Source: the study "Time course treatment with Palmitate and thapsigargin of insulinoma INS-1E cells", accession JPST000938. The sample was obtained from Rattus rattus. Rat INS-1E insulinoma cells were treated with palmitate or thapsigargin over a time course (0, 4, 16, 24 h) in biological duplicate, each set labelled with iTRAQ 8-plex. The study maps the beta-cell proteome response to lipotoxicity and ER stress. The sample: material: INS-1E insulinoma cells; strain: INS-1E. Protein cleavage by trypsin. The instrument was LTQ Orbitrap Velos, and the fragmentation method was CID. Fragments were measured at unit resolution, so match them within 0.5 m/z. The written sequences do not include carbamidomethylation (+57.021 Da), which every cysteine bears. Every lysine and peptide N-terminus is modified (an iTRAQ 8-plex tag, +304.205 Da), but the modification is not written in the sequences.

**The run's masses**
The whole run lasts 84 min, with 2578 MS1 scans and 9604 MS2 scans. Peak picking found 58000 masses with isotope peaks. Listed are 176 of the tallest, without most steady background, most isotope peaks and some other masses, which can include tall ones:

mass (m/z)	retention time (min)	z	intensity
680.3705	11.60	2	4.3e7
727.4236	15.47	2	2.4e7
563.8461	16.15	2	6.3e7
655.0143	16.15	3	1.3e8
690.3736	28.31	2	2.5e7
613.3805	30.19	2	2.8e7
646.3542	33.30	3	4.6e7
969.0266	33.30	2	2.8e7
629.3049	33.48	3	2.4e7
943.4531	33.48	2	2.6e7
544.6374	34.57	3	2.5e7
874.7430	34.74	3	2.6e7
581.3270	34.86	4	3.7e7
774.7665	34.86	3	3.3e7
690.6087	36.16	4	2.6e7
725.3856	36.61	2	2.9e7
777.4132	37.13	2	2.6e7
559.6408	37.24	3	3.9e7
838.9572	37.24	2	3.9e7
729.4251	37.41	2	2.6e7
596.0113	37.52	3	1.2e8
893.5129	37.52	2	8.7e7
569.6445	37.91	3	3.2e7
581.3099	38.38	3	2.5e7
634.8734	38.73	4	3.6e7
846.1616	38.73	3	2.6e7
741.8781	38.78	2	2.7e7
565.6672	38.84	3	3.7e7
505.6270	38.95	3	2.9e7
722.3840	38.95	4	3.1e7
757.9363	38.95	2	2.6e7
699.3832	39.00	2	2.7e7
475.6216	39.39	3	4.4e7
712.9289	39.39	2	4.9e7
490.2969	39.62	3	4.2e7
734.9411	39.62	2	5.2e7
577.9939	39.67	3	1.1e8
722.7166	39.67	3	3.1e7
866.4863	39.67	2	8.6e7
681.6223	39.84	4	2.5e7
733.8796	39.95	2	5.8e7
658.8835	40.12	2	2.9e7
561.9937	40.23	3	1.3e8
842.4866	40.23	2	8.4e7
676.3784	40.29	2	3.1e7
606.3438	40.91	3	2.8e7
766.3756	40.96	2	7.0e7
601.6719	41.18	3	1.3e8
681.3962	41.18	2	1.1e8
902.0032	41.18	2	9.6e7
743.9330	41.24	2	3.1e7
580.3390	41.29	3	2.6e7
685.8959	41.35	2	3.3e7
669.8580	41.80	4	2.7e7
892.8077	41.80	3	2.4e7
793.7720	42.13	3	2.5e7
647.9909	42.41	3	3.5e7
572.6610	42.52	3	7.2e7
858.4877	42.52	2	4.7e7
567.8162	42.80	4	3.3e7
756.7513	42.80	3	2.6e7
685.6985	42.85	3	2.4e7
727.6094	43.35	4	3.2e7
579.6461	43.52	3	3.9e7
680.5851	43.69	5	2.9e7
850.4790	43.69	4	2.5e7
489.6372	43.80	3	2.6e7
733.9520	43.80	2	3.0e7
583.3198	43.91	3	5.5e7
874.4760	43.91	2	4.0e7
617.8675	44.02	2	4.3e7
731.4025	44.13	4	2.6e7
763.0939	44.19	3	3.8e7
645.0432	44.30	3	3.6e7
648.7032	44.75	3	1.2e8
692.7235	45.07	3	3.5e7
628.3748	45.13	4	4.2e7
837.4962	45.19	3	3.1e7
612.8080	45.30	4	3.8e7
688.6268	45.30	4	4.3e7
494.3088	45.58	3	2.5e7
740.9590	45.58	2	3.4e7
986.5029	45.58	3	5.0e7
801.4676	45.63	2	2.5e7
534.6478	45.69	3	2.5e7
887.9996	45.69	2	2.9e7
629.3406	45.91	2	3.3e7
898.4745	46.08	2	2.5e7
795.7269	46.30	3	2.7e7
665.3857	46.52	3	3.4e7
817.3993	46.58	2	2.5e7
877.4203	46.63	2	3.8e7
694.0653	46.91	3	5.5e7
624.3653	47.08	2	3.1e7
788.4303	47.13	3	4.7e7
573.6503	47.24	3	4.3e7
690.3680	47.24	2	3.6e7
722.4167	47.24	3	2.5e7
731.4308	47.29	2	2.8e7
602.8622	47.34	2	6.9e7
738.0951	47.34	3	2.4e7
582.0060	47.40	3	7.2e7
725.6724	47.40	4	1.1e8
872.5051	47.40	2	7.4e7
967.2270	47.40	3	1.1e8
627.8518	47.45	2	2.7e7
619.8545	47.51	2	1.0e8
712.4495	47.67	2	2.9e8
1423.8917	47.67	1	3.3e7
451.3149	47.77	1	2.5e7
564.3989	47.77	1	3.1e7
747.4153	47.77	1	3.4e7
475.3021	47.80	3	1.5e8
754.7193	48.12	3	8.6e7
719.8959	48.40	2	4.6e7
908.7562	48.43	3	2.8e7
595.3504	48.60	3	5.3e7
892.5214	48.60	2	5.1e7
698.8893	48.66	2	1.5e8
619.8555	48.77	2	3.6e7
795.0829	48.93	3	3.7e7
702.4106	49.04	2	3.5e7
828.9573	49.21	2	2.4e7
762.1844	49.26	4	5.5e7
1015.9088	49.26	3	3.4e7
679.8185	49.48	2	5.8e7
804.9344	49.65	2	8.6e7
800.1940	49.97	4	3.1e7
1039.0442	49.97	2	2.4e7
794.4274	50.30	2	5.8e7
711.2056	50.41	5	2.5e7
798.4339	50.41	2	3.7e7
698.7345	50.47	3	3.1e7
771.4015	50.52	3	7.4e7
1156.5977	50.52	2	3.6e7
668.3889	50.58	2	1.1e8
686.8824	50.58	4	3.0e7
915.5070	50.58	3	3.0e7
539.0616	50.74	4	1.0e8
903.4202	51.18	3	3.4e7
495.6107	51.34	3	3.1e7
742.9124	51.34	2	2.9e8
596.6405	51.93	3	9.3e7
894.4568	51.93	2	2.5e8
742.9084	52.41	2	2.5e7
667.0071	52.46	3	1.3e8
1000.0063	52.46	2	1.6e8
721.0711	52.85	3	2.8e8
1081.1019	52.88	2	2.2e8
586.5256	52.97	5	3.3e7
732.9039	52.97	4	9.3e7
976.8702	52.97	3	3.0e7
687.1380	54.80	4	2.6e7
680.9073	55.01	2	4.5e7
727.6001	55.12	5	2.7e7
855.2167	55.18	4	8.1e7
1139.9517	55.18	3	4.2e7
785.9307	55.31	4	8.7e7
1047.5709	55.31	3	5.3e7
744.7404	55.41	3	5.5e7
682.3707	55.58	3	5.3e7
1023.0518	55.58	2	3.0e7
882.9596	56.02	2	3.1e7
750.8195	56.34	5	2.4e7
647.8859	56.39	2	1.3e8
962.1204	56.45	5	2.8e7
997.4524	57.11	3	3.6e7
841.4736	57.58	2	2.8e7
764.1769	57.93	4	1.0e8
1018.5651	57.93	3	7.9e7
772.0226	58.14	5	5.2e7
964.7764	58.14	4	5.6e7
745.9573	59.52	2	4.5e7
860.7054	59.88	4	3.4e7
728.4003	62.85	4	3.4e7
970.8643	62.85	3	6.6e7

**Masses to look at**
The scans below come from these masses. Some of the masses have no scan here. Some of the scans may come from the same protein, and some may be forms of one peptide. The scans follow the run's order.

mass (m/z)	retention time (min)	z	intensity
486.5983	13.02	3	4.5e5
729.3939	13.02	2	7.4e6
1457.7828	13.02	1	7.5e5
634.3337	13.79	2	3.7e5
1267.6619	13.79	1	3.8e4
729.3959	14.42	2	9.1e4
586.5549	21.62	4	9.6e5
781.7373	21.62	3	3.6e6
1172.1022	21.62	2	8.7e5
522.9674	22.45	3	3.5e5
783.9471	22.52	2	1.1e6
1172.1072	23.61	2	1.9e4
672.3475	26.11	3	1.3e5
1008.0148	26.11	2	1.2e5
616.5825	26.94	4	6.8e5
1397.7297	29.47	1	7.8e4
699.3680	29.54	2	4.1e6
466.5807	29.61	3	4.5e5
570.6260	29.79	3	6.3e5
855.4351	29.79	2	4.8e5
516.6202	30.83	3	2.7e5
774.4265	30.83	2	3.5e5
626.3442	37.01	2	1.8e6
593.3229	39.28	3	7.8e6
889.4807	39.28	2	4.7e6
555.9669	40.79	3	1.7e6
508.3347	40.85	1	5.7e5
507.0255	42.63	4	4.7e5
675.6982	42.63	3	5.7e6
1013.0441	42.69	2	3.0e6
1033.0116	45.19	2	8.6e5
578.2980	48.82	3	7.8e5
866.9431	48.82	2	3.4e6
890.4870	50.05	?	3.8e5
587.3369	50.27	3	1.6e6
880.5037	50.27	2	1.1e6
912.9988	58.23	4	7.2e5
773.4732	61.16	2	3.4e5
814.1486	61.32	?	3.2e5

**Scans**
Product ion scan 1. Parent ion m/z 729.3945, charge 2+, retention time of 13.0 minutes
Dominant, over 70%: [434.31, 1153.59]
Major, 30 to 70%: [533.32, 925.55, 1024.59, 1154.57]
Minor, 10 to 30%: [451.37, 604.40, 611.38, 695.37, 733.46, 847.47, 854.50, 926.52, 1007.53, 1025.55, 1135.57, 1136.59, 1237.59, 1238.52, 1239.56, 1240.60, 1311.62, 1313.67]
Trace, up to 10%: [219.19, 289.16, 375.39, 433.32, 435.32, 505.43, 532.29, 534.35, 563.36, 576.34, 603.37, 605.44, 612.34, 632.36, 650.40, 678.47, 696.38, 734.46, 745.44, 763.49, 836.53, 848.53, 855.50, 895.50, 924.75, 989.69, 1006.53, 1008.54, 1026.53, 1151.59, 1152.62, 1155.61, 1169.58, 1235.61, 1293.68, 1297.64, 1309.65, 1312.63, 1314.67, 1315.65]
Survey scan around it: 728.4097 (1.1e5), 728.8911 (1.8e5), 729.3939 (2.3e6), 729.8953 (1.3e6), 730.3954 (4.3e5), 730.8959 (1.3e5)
Sequence: EVAENCK 98%
Source protein: Isocitrate dehydrogenase [NAD] subunit alpha, mitochondrial (Idh3a, Q99NA5, Rattus norvegicus)
Assigned peaks: y1 (451.37) | y2 (611.38) | y4 (854.50) | y5 (925.55) | y6 (1024.59) | b1 (434.31) | b2 (533.32) | b3 (604.40) | b4 (733.46) | b5 (847.47) | b6 (1007.53) | y1-H2O (433.32) | y4-H2O (836.53) | y6-H2O (1006.53) | a2 (505.43) | a3 (576.34) | b1 M+1 (435.32) | b2 M+1 (534.35) | b3 M+1 (605.44) | y2 M+1 (612.34) | b4 M+1 (734.46) | b5 M+1 (848.53) | y4 M+1 (855.50) | y5 M+1 (926.52) | b6 M+1 (1008.54) | y6 M+1 (1025.55)

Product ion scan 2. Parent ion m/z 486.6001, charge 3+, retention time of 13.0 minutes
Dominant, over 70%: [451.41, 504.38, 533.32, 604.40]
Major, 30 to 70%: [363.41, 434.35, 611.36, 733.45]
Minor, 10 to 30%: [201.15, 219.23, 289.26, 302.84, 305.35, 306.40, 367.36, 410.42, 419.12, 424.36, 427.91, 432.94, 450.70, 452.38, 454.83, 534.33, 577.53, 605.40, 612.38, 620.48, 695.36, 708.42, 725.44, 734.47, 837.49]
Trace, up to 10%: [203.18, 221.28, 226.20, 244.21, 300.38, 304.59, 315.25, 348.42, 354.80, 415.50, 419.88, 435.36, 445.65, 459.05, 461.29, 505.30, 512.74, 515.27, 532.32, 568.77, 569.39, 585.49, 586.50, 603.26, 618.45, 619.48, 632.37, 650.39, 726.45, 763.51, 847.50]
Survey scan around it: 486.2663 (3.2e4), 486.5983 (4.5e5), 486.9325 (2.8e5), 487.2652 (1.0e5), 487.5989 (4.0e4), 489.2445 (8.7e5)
Same neutral mass as scan 1, in a different charge state and at about the same time. The peaks in common include that scan's b1, b2, b3, b4, b5, y1 and y2.
Sequence: EVAENCK 99%
Source protein: Isocitrate dehydrogenase [NAD] subunit alpha, mitochondrial (Idh3a, Q99NA5, Rattus norvegicus)
Assigned peaks: y1 (451.41) | y1++ (226.20) | y2 (611.36) | y2++ (306.40) | y3 (725.44) | y3++ (363.41) | y4++ (427.91) | y6++ (512.74) | b1 (434.35) | b2 (533.32) | b3 (604.40) | b4 (733.45) | b4++ (367.36) | b5 (847.50) | b5++ (424.36) | b6++ (504.38) | y3-NH3 (708.42) | y4-NH3 (837.49) | b2-H2O (515.27) | b1 M+1 (435.36) | y1 M+1 (452.38) | b2 M+1 (534.33) | b3 M+1 (605.40) | y2 M+1 (612.38) | y3 M+1 (726.45) | b4 M+1 (734.47)

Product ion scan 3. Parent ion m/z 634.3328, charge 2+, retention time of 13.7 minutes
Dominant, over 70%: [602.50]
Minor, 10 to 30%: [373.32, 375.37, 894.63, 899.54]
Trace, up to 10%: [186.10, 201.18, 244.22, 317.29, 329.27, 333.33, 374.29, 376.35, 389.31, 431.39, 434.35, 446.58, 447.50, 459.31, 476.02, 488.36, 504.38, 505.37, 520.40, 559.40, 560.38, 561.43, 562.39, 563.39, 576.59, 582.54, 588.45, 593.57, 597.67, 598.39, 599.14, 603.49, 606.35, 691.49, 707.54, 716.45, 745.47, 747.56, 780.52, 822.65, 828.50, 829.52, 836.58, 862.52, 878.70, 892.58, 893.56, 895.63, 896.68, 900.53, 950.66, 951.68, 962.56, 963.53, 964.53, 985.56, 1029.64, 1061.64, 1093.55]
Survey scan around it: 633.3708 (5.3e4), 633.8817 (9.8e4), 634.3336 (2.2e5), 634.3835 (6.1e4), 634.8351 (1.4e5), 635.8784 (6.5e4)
Sequence: AM(ox)EGAIAER 99%
Source protein: Zinc finger protein ZPR1 (Zpr1, A6J476, Rattus norvegicus)
Assigned peaks: y3 (375.37) | y5 (559.40) | y7 (745.47) | y7++ (373.32) | y8 (892.58) | b1 (376.35) | b5 (780.52) | b6 (893.56) | b8 (1093.55) | y6-H2O (598.39) | b4-H2O (691.49)

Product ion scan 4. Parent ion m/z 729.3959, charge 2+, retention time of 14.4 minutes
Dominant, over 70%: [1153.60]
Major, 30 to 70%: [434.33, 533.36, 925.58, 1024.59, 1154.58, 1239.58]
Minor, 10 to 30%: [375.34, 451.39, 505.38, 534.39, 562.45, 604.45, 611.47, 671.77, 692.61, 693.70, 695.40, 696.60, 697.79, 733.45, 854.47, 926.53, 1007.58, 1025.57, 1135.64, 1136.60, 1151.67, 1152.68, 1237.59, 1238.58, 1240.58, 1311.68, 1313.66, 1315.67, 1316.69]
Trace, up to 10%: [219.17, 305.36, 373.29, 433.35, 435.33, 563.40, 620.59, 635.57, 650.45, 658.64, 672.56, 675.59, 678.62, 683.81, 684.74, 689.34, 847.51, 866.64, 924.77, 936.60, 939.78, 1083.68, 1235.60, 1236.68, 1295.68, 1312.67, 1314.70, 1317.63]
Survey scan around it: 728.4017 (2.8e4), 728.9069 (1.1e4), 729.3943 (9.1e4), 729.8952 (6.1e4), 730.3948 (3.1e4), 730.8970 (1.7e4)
The same neutral mass as scan 2, in a different charge state. Shared peaks include scan 2's b1, b2, b3, b4, b5, y1 and y2.
Sequence: EVAENCK 99%
Source protein: Isocitrate dehydrogenase [NAD] subunit alpha, mitochondrial (Idh3a, Q99NA5, Rattus norvegicus)
Assigned peaks: y1 (451.39) | y2 (611.47) | y4 (854.47) | y5 (925.58) | y6 (1024.59) | b1 (434.33) | b2 (533.36) | b3 (604.45) | b4 (733.45) | b5 (847.51) | b6 (1007.58) | y1-H2O (433.35) | a2 (505.38) | b1 M+1 (435.33) | b2 M+1 (534.39) | y5 M+1 (926.53) | y6 M+1 (1025.57)

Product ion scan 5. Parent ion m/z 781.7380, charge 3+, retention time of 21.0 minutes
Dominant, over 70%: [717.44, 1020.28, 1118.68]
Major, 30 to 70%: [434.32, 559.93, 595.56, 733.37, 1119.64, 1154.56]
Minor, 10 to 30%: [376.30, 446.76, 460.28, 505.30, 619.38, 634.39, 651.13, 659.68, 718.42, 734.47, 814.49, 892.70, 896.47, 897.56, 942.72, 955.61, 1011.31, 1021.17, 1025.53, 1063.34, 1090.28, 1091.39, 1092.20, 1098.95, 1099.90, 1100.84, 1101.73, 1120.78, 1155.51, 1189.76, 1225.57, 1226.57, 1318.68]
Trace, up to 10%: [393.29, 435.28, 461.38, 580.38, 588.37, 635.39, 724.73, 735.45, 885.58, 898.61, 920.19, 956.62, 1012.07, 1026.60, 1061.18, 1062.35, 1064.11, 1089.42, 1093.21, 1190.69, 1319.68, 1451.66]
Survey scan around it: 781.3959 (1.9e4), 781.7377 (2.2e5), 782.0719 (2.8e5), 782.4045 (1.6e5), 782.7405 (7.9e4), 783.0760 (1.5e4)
Sequence: EANNYEEAPEKPTSR 99%
Source protein: Secretogranin-3 (Scg3, P47868, Rattus norvegicus)
Assigned peaks: y4 (460.28) | y5 (892.70) | y5++ (446.76) | y7 (1118.68) | y7++ (559.93) | y8 (1189.76) | y8++ (595.56) | y9 (1318.68) | y10++ (724.73) | y13++ (920.19) | y14++ (955.61) | b1 (434.32) | b2 (505.30) | b3 (619.38) | b4 (733.37) | b5 (896.47) | b6 (1025.53) | b7 (1154.56) | b8 (1225.57) | b10 (1451.66) | b11++ (942.72) | b10-H2O++ (717.44) | b1 M+1 (435.28) | y4 M+1 (461.38) | b4 M+1 (734.47) | b5 M+1 (897.56) | b6 M+1 (1026.60) | y7 M+1 (1119.64) | b7 M+1 (1155.51) | y8 M+1 (1190.69) | b8 M+1 (1226.57) | y9 M+1 (1319.68)

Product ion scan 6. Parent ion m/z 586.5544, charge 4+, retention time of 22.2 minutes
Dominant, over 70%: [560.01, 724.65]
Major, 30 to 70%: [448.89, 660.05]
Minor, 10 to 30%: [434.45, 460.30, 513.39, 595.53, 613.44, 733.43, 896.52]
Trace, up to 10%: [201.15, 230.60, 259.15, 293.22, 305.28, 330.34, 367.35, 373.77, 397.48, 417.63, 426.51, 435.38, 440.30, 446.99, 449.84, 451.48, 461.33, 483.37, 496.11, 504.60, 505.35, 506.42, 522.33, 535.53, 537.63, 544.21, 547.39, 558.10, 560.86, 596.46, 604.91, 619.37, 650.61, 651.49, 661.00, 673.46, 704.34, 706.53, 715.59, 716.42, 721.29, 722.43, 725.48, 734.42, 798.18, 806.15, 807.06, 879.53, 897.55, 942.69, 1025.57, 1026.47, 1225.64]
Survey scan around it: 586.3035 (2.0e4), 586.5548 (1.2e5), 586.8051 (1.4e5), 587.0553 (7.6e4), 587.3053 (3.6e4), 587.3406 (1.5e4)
The same neutral mass as scan 5, at another charge. Shared peaks include scan 5's b5, b6, b8, b11++, y4, y7++, y8++ and y10++.
Sequence: EANNYEEAPEKPTSR 99%
Source protein: Secretogranin-3 (Scg3, P47868, Rattus norvegicus)
Assigned peaks: y4 (460.30) | y7++ (560.01) | y8++ (595.53) | y9++ (660.05) | y10++ (724.65) | y11++ (806.15) | b2 (505.35) | b3 (619.37) | b4 (733.43) | b5 (896.52) | b5++ (448.89) | b6 (1025.57) | b6++ (513.39) | b8 (1225.64) | b8++ (613.44) | b11++ (942.69) | b5-NH3 (879.53) | y9-H2O+++ or b1 (434.45) | y4 M+1 (461.33) | b2 M+1 (506.42) | b4 M+1 (734.42) | b5 M+1 (897.55) | b6 M+1 (1026.47)

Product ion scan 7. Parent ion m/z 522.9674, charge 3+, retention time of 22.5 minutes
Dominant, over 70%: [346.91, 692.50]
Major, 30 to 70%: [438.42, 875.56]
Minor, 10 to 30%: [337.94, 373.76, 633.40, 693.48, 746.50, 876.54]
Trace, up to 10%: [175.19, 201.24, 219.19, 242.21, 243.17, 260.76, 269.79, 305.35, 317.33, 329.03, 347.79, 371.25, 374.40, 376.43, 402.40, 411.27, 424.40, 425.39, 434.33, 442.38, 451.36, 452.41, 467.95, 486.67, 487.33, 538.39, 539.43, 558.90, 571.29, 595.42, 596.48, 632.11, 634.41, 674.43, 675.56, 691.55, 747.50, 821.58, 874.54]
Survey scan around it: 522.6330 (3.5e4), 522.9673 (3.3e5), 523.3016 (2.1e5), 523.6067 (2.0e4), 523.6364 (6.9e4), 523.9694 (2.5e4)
Sequence: EAQLEPGSK 99%
Source protein: THUMP domain containing 1 (AABR07005588.1, A0ABK0LET2, Rattus norvegicus)
Assigned peaks: y1 (451.36) | y2 (538.39) | y3 (595.42) | y4 (692.50) | y4++ (346.91) | y5++ (411.27) | b1 (434.33) | b3 (633.40) | b4 (746.50) | b4++ (373.76) | b5 (875.56) | b5++ (438.42) | y4-H2O (674.43) | y4-H2O++ (337.94) | y1 M+1 (452.41) | y2 M+1 (539.43) | y3 M+1 (596.48) | b3 M+1 (634.41) | y4-H2O M+1 (675.56) | y4 M+1 (693.48) | b4 M+1 (747.50) | b5 M+1 (876.54)

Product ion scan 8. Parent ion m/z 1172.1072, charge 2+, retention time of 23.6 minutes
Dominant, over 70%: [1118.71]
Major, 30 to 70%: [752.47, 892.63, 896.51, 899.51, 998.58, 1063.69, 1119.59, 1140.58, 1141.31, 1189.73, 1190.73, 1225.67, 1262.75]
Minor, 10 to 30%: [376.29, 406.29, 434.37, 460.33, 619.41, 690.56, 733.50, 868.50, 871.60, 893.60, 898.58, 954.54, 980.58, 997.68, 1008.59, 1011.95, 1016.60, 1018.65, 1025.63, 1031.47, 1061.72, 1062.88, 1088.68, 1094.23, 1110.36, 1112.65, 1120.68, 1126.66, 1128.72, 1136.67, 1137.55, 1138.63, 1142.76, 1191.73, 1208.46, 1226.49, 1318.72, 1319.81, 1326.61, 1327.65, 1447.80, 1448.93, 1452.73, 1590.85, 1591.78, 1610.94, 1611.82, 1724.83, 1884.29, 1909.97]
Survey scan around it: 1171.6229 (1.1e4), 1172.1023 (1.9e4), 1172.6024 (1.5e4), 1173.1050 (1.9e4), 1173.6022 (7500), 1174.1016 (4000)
The same neutral mass as scan 5, at another charge, but 3 min later. Recurring here: scan 5's b5, b6, b8, y4, y5, y7, y8 and y9.
Sequence: EANNYEEAPEKPTSR 99%
Source protein: Secretogranin-3 (Scg3, P47868, Rattus norvegicus)
Assigned peaks: y4 (460.33) | y5 (892.63) | y7 (1118.71) | y8 (1189.73) | y9 (1318.72) | y10 (1447.80) | y11 (1610.94) | y12 (1724.83) | y14 (1909.97) | b1 (434.37) | b3 (619.41) | b4 (733.50) | b5 (896.51) | b6 (1025.63) | b8 (1225.67) | b6-NH3 (1008.59) | b7-H2O (1136.67) | a1 (406.29) | a5 (868.50) | y5 M+1 (893.60) | y7 M+1 (1119.59) | b8 M+1 (1226.49) | y9 M+1 (1319.81) | y10 M+1 (1448.93) | y11 M+1 (1611.82)

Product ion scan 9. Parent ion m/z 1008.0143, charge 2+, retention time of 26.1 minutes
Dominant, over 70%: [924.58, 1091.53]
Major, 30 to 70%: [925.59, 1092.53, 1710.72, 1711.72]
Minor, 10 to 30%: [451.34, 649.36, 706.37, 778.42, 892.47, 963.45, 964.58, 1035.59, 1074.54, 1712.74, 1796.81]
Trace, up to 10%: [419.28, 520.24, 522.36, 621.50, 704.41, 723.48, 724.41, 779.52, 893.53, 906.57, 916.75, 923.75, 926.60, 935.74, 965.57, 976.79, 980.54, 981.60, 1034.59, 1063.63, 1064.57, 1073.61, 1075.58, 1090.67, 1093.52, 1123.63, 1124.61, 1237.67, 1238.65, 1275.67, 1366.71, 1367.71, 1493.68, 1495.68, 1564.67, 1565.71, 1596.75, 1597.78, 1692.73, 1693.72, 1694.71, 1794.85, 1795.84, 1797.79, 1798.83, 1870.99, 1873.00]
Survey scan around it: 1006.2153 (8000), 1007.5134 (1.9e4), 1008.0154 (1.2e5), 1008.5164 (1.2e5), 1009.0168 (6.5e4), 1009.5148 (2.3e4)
Sequence: NTEENAQPSW(diox)AK 90%
Source protein: Membrane-bound glycerophospholipid O-acyltransferase 2 (Mboat2, Q3T1J2, Rattus norvegicus)
Assigned peaks: y1 (451.34) | y2 (522.36) | y5 (924.58) | y7 (1123.63) | y8 (1237.67) | y9 (1366.71) | y10 (1495.68) | y11 (1596.75) | b1 (419.28) | b2 (520.24) | b3 (649.36) | b4 (778.42) | b5 (892.47) | b6 (963.45) | b7 (1091.53) | b9 (1275.67) | b10 (1493.68) | b11 (1564.67) | y3-NH3 (723.48) | y5-H2O (906.57) | y6-H2O (1034.59) | y6-NH3 (1035.59) | b7-H2O (1073.61) | b7-NH3 (1074.54) | a3 (621.50) | a7 (1063.63) | y3-NH3 M+1 (724.41) | b4 M+1 (779.52) | b5 M+1 (893.53) | y5 M+1 (925.59) | b6 M+1 (964.58) | b7-NH3 M+1 (1075.58) | b7 M+1 (1092.53) | y7 M+1 (1124.61) | y8 M+1 (1238.65) | y9 M+1 (1367.71) | b11 M+1 (1565.71) | y11 M+1 (1597.78)

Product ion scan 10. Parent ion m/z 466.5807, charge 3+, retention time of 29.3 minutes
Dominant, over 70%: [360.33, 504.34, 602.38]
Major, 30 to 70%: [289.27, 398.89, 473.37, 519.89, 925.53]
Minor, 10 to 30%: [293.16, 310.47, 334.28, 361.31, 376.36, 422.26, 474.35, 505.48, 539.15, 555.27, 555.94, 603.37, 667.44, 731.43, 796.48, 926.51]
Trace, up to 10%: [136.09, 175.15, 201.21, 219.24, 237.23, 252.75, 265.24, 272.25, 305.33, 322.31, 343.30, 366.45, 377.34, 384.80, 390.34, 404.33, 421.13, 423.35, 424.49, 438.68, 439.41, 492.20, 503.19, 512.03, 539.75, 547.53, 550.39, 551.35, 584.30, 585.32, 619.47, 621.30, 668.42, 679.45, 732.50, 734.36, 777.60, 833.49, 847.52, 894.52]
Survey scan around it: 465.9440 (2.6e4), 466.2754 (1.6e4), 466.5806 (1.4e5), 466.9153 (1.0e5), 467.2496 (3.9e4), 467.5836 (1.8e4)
Sequence: AQYEEIANR 99%
Source protein: Keratin, type II cytoskeletal 8 (Krt8, Q10758, Rattus norvegicus) (or a close relative)
Assigned peaks: y1 (175.15) | y2 (289.27) | y3 (360.33) | y4 (473.37) | y4++ (237.23) | y5 (602.38) | y6 (731.43) | y6++ (366.45) | y7 (894.52) | y8++ (512.03) | b1 (376.36) | b2 (504.34) | b2++ (252.75) | b3 (667.44) | b3++ (334.28) | b4 (796.48) | b4++ (398.89) | b5 (925.53) | b6++ (519.89) | b7++ (555.27) | y5-NH3 (585.32) | Imm-Y (136.09) | y3 M+1 (361.31) | b1 M+1 (377.34) | y4 M+1 (474.35) | b2 M+1 (505.48) | y5 M+1 (603.37) | b3 M+1 (668.42) | y6 M+1 (732.50) | b5 M+1 (926.51)

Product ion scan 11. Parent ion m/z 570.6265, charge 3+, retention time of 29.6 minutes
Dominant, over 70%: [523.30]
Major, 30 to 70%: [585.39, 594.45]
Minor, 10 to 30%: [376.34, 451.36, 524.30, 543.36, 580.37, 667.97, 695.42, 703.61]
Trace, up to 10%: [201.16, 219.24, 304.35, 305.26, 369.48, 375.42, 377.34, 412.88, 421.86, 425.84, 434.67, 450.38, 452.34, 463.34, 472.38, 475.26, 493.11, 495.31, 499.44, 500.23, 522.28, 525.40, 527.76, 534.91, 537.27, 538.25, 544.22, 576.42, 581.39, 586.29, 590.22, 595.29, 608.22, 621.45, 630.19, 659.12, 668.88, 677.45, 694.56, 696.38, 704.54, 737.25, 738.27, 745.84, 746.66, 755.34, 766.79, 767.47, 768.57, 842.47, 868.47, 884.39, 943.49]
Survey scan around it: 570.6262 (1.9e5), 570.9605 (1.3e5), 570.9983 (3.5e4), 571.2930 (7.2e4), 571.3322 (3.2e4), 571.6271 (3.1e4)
Sequence: AFPM(ox)TM(ox)DEK 99%
Source protein: Cullin-3 (Cul3, B5DF89, Rattus norvegicus)
Assigned peaks: y1 (451.36) | y2 (580.37) | y3 (695.42) | y4 (842.47) | y4++ (421.86) | y5 (943.49) | y5++ (472.38) | y7++ (594.45) | y8++ (667.97) | b1 (376.34) | b2 (523.30) | b4 (767.47) | b5 (868.47) | y3-H2O (677.45) | y7-H2O++ (585.39) | b6-H2O++ (499.44) | a2 (495.31) | b1 M+1 (377.34) | y1 M+1 (452.34) | b2 M+1 (524.30) | y2 M+1 (581.39) | y3 M+1 (696.38) | b4 M+1 (768.57)

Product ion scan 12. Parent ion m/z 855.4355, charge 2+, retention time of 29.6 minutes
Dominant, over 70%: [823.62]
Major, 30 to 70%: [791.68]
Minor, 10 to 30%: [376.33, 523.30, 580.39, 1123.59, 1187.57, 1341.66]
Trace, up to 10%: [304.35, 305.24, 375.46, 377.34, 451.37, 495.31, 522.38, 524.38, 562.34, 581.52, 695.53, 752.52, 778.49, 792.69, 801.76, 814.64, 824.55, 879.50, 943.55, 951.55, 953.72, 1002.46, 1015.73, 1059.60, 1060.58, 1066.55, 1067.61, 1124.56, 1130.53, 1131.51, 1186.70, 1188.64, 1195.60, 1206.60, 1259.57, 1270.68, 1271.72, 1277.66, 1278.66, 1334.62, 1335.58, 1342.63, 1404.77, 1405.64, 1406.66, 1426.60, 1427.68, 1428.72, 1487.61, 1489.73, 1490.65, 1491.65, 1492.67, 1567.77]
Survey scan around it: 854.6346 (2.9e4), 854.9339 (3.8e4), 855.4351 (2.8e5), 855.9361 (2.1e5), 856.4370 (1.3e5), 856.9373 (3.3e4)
Same neutral mass as scan 11, at another charge and at about the same time. Recurring here: that scan's b1, b2, y1 and y2.
Sequence: AFPM(ox)TM(ox)DEK 99%
Source protein: Cullin-3 (Cul3, B5DF89, Rattus norvegicus)
Assigned peaks: y1 (451.37) | y2 (580.39) | y7 (1187.57) | y8 (1334.62) | b1 (376.33) | b2 (523.30) | b7 (1130.53) | b8 (1259.57) | y2-H2O (562.34) | a2 (495.31) | b1 M+1 (377.34) | b2 M+1 (524.38) | y2 M+1 (581.52) | b7 M+1 (1131.51) | y7 M+1 (1188.64) | y8 M+1 (1335.58)

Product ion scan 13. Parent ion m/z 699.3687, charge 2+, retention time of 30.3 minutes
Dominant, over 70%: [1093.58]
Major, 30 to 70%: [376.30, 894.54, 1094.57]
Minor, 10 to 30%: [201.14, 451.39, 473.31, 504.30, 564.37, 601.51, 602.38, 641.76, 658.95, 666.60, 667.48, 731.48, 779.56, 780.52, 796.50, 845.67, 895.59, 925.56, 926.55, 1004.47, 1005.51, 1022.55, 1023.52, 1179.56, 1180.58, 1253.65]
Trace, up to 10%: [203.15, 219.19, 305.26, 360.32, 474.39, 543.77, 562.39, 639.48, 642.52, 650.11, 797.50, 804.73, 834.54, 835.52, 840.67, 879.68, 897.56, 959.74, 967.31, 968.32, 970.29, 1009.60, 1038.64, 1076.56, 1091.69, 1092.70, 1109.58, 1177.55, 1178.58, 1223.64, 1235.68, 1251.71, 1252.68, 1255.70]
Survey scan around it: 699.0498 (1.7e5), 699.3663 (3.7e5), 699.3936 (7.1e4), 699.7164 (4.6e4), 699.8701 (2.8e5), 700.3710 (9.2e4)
The same neutral mass as scan 10, at another charge. Shared peaks include scan 10's b3, b4, b5, y3, y4, y5, y6 and y7.
Sequence: AQYEEIANR 99%
Source protein: Keratin, type II cytoskeletal 8 (Krt8, Q10758, Rattus norvegicus) (or a close relative)
Assigned peaks: y3 (360.32) | y4 (473.31) | y5 (602.38) | y6 (731.48) | y7 (894.54) | y8 (1022.55) | b1 (376.30) | b2 (504.30) | b3 (667.48) | b4 (796.50) | b5 (925.56) | b6 (1038.64) | b7 (1109.58) | b8 (1223.64) | y8-H2O (1004.47) | y8-NH3 (1005.51) | b7-H2O (1091.69) | a3 (639.48) | a5 (897.56) | y4 M+1 (474.39) | b4 M+1 (797.50) | y7 M+1 (895.59) | b5 M+1 (926.55) | y8 M+1 (1023.52)

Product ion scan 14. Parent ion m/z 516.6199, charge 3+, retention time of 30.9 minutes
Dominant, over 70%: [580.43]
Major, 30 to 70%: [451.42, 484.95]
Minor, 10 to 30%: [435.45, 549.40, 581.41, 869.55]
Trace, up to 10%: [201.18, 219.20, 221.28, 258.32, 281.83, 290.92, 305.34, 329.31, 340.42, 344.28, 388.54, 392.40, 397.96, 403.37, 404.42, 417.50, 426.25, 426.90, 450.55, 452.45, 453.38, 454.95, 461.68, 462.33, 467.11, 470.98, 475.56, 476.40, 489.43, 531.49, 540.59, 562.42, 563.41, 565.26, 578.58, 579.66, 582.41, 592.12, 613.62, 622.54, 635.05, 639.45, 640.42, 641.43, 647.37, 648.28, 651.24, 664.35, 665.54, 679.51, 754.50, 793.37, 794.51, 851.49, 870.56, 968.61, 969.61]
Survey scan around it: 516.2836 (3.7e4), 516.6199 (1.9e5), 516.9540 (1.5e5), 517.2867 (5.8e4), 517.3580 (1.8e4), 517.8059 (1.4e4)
Sequence: STFNDVEK 99%
Source protein: Activity-dependent neuroprotector homeobox protein (Adnp, Q9JKL8, Rattus norvegicus)
Assigned peaks: y1 (451.42) | y2 (580.43) | y2++ (290.92) | y3 (679.51) | y3++ (340.42) | y4 (794.51) | y5++ (454.95) | b1 (392.40) | b3 (640.42) | b4 (754.50) | b5 (869.55) | b5++ (435.45) | b6 (968.61) | b6++ (484.95) | b7++ (549.40) | y2-H2O (562.42) | b3-H2O (622.54) | y1 M+1 (452.45) | y2-H2O M+1 (563.41) | y2 M+1 (581.41) | b3 M+1 (641.43) | b5 M+1 (870.56) | b6 M+1 (969.61)

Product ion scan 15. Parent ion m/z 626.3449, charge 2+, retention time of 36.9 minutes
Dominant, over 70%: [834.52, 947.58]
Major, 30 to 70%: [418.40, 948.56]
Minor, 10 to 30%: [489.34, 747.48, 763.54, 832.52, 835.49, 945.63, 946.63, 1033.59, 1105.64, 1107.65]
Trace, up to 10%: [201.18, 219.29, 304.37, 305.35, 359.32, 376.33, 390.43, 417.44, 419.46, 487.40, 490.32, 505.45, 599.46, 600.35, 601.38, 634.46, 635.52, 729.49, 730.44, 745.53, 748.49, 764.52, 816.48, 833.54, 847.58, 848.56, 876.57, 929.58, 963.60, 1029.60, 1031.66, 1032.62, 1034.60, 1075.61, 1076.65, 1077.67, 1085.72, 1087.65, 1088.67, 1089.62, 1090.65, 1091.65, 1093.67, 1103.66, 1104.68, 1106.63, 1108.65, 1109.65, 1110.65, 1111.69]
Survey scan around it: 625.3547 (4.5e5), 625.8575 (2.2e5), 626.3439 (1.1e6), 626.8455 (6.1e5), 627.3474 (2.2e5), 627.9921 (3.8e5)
Sequence: LSEELSGGR 90%
Source protein: Actin-related protein 3 (Actr3, Q4V7C7, Rattus norvegicus)
Assigned peaks: y4 (376.33) | y5 (489.34) | y7 (747.48) | y8 (834.52) | b1 (418.40) | b2 (505.45) | b3 (634.46) | b4 (763.54) | b5 (876.57) | b6 (963.60) | b8 (1077.67) | y4-NH3 (359.32) | y6-H2O (600.35) | y7-H2O (729.49) | y7-NH3 (730.44) | y8-H2O (816.48) | b2-H2O (487.40) | b4-H2O (745.53) | b6-H2O (945.63) | a1 (390.43) | b1 M+1 (419.46) | y5 M+1 (490.32) | b3 M+1 (635.52) | y7 M+1 (748.49) | b4 M+1 (764.52) | y8 M+1 (835.49) | b6-H2O M+1 (946.63)

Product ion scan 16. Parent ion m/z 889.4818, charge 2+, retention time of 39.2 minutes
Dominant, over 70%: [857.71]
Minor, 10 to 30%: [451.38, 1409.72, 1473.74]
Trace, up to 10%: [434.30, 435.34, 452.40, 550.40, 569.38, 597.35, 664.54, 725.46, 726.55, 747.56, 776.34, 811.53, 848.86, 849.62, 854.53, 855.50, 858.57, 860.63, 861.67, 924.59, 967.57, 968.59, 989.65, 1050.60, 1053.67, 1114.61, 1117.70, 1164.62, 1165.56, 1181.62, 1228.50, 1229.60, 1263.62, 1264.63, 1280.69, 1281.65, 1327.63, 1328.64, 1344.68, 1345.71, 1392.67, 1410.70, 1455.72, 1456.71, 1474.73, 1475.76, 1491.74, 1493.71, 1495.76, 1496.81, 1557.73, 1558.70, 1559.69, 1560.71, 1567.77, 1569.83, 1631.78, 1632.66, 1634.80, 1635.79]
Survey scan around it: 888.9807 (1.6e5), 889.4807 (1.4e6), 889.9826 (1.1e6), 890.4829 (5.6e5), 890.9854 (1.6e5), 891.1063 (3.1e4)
Sequence: EYQELM(ox)NVK 99%
Source protein: Keratin, type II cytoskeletal 8 (Krt8, Q10758, Rattus norvegicus) (or a close relative)
Assigned peaks: y1 (451.38) | y2 (550.40) | y3 (664.54) | y4 (811.53) | y5 (924.59) | y6 (1053.67) | y8 (1344.68) | b1 (434.30) | b2 (597.35) | b3 (725.46) | b4 (854.53) | b5 (967.57) | b6 (1114.61) | b7 (1228.50) | b8 (1327.63) | y7-NH3 (1164.62) | a2 (569.38) | b1 M+1 (435.34) | y1 M+1 (452.40) | b3 M+1 (726.55) | b4 M+1 (855.50) | b5 M+1 (968.59) | y7-NH3 M+1 (1165.56) | b7 M+1 (1229.60) | b8 M+1 (1328.64) | y8 M+1 (1345.71)

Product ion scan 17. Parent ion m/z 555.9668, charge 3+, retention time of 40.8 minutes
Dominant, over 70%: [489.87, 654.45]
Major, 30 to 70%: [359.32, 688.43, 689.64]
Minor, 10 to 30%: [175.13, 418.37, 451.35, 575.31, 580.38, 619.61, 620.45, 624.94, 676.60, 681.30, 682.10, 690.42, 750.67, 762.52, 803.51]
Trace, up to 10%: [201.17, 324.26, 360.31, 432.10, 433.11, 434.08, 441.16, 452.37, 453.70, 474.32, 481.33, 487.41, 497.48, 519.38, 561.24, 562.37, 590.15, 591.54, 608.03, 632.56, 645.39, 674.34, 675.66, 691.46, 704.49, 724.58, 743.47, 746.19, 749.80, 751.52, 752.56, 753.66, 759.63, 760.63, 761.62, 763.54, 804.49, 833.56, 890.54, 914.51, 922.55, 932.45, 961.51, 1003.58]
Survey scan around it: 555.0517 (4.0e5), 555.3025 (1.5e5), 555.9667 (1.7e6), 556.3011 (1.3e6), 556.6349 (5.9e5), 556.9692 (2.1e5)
Sequence: ICREDLTDAIR 99%
Source protein: Similar to RIKEN cDNA 9330182L06 (Predicted), isoform CRA_a (Elapor2, A6K224, Rattus norvegicus)
Assigned peaks: y1 (175.13) | y3 (359.32) | y4 (474.32) | y5 (575.31) | y6 (688.43) | y7 (803.51) | y8 (932.45) | y10++ (624.94) | b1 (418.37) | b5++ (489.87) | b8++ (654.45) | y8-H2O (914.51) | b5-NH3 (961.51) | b8-H2O++ (645.39) | y3 M+1 (360.31) | y7 M+1 (804.49)

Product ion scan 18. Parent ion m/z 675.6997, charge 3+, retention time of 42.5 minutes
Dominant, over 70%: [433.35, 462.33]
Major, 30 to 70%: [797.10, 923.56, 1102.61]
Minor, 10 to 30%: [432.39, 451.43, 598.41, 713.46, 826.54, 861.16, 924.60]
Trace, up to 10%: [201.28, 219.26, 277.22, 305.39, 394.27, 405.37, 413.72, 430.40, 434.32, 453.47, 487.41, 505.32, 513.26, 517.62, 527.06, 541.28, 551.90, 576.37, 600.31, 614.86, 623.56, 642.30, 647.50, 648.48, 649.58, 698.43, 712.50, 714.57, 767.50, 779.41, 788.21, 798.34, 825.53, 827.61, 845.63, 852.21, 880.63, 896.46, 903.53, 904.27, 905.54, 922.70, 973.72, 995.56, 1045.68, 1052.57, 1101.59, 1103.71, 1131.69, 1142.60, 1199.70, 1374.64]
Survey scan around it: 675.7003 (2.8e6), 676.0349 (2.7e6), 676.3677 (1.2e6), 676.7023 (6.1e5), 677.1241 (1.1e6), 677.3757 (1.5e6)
Sequence: QPPAQFEPLDM(ox)K 99%
Source protein: DNA replication licensing factor MCM7 (Mcm7, A6KSS8, Rattus norvegicus)
Assigned peaks: y1 (451.43) | y2 (598.41) | y3 (713.46) | y5 (923.56) | y5++ (462.33) | y6 (1052.57) | y6++ (527.06) | y11++ (797.10) | b1 (433.35) | b4 (698.43) | b6 (973.72) | b6++ (487.41) | b7 (1102.61) | b7++ (551.90) | y5-H2O (905.54) | a1 (405.37) | y4 or b5 (826.54) | y5 M+1 (924.60) | b7 M+1 (1103.71)

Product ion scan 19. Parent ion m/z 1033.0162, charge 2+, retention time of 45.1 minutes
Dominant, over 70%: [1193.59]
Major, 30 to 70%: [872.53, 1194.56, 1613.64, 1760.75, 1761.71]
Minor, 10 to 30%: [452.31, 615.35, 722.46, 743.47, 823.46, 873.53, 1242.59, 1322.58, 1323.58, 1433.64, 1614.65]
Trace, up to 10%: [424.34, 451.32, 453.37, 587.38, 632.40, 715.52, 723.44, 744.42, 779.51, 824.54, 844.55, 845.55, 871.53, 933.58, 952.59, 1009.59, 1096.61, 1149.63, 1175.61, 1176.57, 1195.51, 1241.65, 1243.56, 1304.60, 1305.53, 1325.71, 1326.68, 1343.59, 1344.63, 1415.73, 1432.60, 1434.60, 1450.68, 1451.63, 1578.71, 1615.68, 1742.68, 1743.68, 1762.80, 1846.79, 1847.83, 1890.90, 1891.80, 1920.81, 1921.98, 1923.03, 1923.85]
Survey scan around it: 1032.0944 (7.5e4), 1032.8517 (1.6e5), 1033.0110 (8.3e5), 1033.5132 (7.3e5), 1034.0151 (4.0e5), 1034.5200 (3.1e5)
Sequence: FYQEPSGETPSSLYR 90%
Source protein: THO complex subunit 2 (Thoc2, A0A0G2K8V3, Rattus norvegicus)
Assigned peaks: y3 (451.32) | y6 (722.46) | y7 (823.46) | y9 (1009.59) | y11 (1193.59) | y12 (1322.58) | y13 (1450.68) | y14 (1613.64) | b1 (452.31) | b2 (615.35) | b3 (743.47) | b4 (872.53) | b8 (1242.59) | b9 (1343.59) | b14 (1890.90) | y11-H2O (1175.61) | y12-H2O (1304.60) | y13-H2O (1432.60) | y13-NH3 (1433.64) | b9-H2O (1325.71) | a1 (424.34) | a2 (587.38) | a3 (715.52) | a4 (844.55) | b1 M+1 (453.37) | y6 M+1 (723.44) | b3 M+1 (744.42) | y7 M+1 (824.54) | b4 M+1 (873.53) | y11 M+1 (1194.56) | b8 M+1 (1243.56) | y12 M+1 (1323.58) | b9 M+1 (1344.63) | y13-NH3 M+1 (1434.60) | y13 M+1 (1451.63) | b14 M+1 (1891.80)

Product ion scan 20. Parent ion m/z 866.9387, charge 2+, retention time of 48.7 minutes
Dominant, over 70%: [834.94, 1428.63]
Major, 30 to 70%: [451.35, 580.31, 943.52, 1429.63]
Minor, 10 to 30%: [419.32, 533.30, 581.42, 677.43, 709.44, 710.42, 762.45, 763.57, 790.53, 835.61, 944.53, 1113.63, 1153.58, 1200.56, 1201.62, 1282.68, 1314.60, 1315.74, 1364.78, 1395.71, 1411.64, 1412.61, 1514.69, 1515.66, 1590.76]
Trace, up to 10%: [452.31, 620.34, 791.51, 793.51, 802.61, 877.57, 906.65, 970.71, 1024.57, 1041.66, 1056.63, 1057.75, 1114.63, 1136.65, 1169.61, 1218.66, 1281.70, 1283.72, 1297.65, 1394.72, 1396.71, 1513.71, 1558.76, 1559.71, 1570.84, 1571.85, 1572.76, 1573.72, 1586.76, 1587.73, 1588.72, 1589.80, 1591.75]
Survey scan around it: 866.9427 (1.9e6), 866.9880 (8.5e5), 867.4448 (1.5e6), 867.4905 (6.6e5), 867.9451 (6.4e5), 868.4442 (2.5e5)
Sequence: NNSGLSFEELYR 99%
Source protein: Cullin-3 (Cul3, B5DF89, Rattus norvegicus)
Assigned peaks: y3 (451.35) | y4 (580.31) | y5 (709.44) | y7 (943.52) | y8 (1056.63) | y9 (1113.63) | y10 (1200.56) | y11 (1314.60) | b1 (419.32) | b2 (533.30) | b3 (620.34) | b4 (677.43) | b5 (790.53) | b6 (877.57) | b7 (1024.57) | b8 (1153.58) | b9 (1282.68) | b10 (1395.71) | b11 (1558.76) | y11-NH3 (1297.65) | b8-NH3 (1136.65) | a5 (762.45) | y3 M+1 (452.31) | y4 M+1 (581.42) | b5 M+1 (791.51) | y7 M+1 (944.53) | y9 M+1 (1114.63) | y10 M+1 (1201.62) | b9 M+1 (1283.72) | y11 M+1 (1315.74) | b10 M+1 (1396.71) | b11 M+1 (1559.71)

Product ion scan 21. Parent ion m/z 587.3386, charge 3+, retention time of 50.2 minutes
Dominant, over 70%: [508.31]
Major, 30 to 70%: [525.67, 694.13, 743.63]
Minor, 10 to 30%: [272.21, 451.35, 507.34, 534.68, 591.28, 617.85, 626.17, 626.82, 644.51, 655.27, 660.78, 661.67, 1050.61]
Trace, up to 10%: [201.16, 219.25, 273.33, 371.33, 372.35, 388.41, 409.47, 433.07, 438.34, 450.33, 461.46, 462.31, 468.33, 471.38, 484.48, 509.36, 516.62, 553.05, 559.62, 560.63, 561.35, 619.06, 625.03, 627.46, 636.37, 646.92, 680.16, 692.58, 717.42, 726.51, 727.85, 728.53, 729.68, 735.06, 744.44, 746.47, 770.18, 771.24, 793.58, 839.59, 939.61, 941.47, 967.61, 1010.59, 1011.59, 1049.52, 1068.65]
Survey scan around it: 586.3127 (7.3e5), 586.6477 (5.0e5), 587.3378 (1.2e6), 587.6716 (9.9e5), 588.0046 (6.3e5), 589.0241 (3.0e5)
Sequence: YEELQTLAGK 99%
Source protein: Keratin, type II cytoskeletal 8 (Krt8, Q10758, Rattus norvegicus) (or a close relative)
Assigned peaks: y1 (451.35) | y2 (508.31) | y4 (692.58) | y5 (793.58) | y6++ (461.46) | b1 (468.33) | b3 (726.51) | b4 (839.59) | b5 (967.61) | b5++ (484.48) | b6 (1068.65) | b6++ (534.68) | b7++ (591.28) | b8++ (626.82) | b9++ (655.27) | b6-H2O (1050.61) | b6-H2O++ (525.67) | b8-H2O++ (617.85) | y2 M+1 (509.36)

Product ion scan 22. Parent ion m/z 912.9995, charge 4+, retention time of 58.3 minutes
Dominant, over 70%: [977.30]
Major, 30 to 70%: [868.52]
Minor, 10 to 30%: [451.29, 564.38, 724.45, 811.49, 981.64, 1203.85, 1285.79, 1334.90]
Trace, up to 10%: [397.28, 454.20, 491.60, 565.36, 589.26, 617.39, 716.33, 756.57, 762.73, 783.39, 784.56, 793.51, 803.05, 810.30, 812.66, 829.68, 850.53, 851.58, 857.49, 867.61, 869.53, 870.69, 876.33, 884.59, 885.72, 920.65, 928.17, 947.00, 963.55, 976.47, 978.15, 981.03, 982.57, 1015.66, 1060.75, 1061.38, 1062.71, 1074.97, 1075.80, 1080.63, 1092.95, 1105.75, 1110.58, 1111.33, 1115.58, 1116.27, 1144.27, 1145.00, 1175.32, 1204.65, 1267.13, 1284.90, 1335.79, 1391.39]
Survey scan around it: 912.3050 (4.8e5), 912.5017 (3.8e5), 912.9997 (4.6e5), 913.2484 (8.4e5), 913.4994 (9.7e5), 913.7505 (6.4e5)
Sequence: TLTGTVIDSGDGVT(-h2o)HVIPVAEGYVIGSCIK 25% / TLTGTVIDSGD(-h2o)GVTHVIPVAEGYVIGSCIK 20% / TLTGTVIDS(-h2o)GDGVTHVIPVAEGYVIGSCIK 10% / TLT(-h2o)GTVIDSGDGVTHVIPVAEGYVIGSCIK 5%
Source protein: Actin-related protein 3 (Actr3, Q4V7C7, Rattus norvegicus), if the peptide is right
Assigned peaks under the best match: y1 (451.29) | y2 (564.38) | y3 (724.45) | y4 (811.49) | y5 (868.52) | y6 (981.64) | y7 (1080.63) | b16++ (920.65) | b17++ (977.30) | b20++ (1110.58) | b21++ (1175.32) | b22++ (1203.85) | b24++ (1334.90) | b25++ (1391.39) | y4-H2O (793.51) | y5-H2O (850.53) | y6-H2O (963.55) | y7-H2O (1062.71) | y2 M+1 (565.36) | y4 M+1 (812.66) | y5-H2O M+1 (851.58) | y5 M+1 (869.53) | y6 M+1 (982.57)

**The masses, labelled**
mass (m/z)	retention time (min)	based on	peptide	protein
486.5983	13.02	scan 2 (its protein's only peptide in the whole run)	EVAENCK	Idh3a (rests on one peptide)
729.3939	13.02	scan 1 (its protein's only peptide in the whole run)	EVAENCK	Idh3a (rests on one peptide)
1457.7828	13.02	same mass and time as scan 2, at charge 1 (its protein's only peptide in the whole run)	EVAENCK	Idh3a (rests on one peptide)
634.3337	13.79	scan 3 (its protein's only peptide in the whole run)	AM(ox)EGAIAER	Zpr1 (rests on one peptide)
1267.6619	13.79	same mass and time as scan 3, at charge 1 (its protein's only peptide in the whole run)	AM(ox)EGAIAER	Zpr1 (rests on one peptide)
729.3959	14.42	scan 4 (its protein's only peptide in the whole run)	EVAENCK	Idh3a (rests on one peptide)
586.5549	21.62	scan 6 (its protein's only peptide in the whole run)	EANNYEEAPEKPTSR	Scg3 (rests on one peptide)
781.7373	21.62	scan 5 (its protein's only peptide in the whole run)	EANNYEEAPEKPTSR	Scg3 (rests on one peptide)
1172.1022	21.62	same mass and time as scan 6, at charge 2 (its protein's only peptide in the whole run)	EANNYEEAPEKPTSR	Scg3 (rests on one peptide)
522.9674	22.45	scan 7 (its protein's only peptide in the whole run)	EAQLEPGSK	THUMP domain containing 1 (A0ABK0LET2) (rests on one peptide)
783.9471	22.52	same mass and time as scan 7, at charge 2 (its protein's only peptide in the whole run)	EAQLEPGSK	THUMP domain containing 1 (A0ABK0LET2) (rests on one peptide)
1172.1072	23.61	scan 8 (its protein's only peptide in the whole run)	EANNYEEAPEKPTSR	Scg3 (rests on one peptide)
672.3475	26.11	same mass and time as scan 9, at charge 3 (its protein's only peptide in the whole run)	NTEENAQPSW(diox)AK	Mboat2 (rests on one peptide)
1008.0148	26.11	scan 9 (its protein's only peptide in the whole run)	NTEENAQPSW(diox)AK	Mboat2 (rests on one peptide)
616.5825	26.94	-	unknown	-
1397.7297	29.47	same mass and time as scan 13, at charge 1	AQYEEIANR	Krt8 (or a close relative)
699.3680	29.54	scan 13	AQYEEIANR	Krt8 (or a close relative)
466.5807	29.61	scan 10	AQYEEIANR	Krt8 (or a close relative)
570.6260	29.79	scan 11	AFPM(ox)TM(ox)DEK	Cul3
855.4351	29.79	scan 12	AFPM(ox)TM(ox)DEK	Cul3
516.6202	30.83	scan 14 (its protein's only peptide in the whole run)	STFNDVEK	Adnp (rests on one peptide)
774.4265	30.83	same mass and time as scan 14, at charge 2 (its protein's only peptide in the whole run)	STFNDVEK	Adnp (rests on one peptide)
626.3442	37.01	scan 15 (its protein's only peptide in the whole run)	LSEELSGGR	Actr3 (rests on one peptide)
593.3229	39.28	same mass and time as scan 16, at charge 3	EYQELM(ox)NVK	Krt8 (or a close relative)
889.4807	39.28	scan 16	EYQELM(ox)NVK	Krt8 (or a close relative)
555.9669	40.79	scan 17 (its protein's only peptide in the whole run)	ICREDLTDAIR	Elapor2 (rests on one peptide)
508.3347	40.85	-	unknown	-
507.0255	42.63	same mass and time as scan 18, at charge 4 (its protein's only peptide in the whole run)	QPPAQFEPLDM(ox)K	Mcm7 (rests on one peptide)
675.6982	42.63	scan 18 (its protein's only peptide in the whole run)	QPPAQFEPLDM(ox)K	Mcm7 (rests on one peptide)
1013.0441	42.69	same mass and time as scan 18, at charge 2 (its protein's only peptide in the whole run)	QPPAQFEPLDM(ox)K	Mcm7 (rests on one peptide)
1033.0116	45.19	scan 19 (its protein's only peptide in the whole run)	FYQEPSGETPSSLYR	Thoc2 (rests on one peptide)
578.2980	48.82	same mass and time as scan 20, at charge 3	NNSGLSFEELYR	Cul3
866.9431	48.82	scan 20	NNSGLSFEELYR	Cul3
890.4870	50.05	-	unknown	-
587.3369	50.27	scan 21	YEELQTLAGK	Krt8 (or a close relative)
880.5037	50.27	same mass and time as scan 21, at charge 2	YEELQTLAGK	Krt8 (or a close relative)
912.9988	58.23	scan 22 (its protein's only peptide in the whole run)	TLTGTVIDSGDGVT(-h2o)HVIPVAEGYVIGSCIK (only a guess)	Actr3, if the peptide is right (rests on one peptide)
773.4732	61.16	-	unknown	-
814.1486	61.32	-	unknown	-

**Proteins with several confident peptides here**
- Scans 10, 13, 16 and 21: 3 peptides of Keratin, type II cytoskeletal 8 (Krt8, Q10758, Rattus norvegicus). These scans cover residues 265-273, 286-295 and 373-381 of its 483 residues. 1 of the peptides could also come from a close relative.
- Scans 11, 12 and 20: 2 peptides of Cullin-3 (Cul3, B5DF89, Rattus norvegicus). These scans cover residues 20-28 and 48-59 of its 768 residues.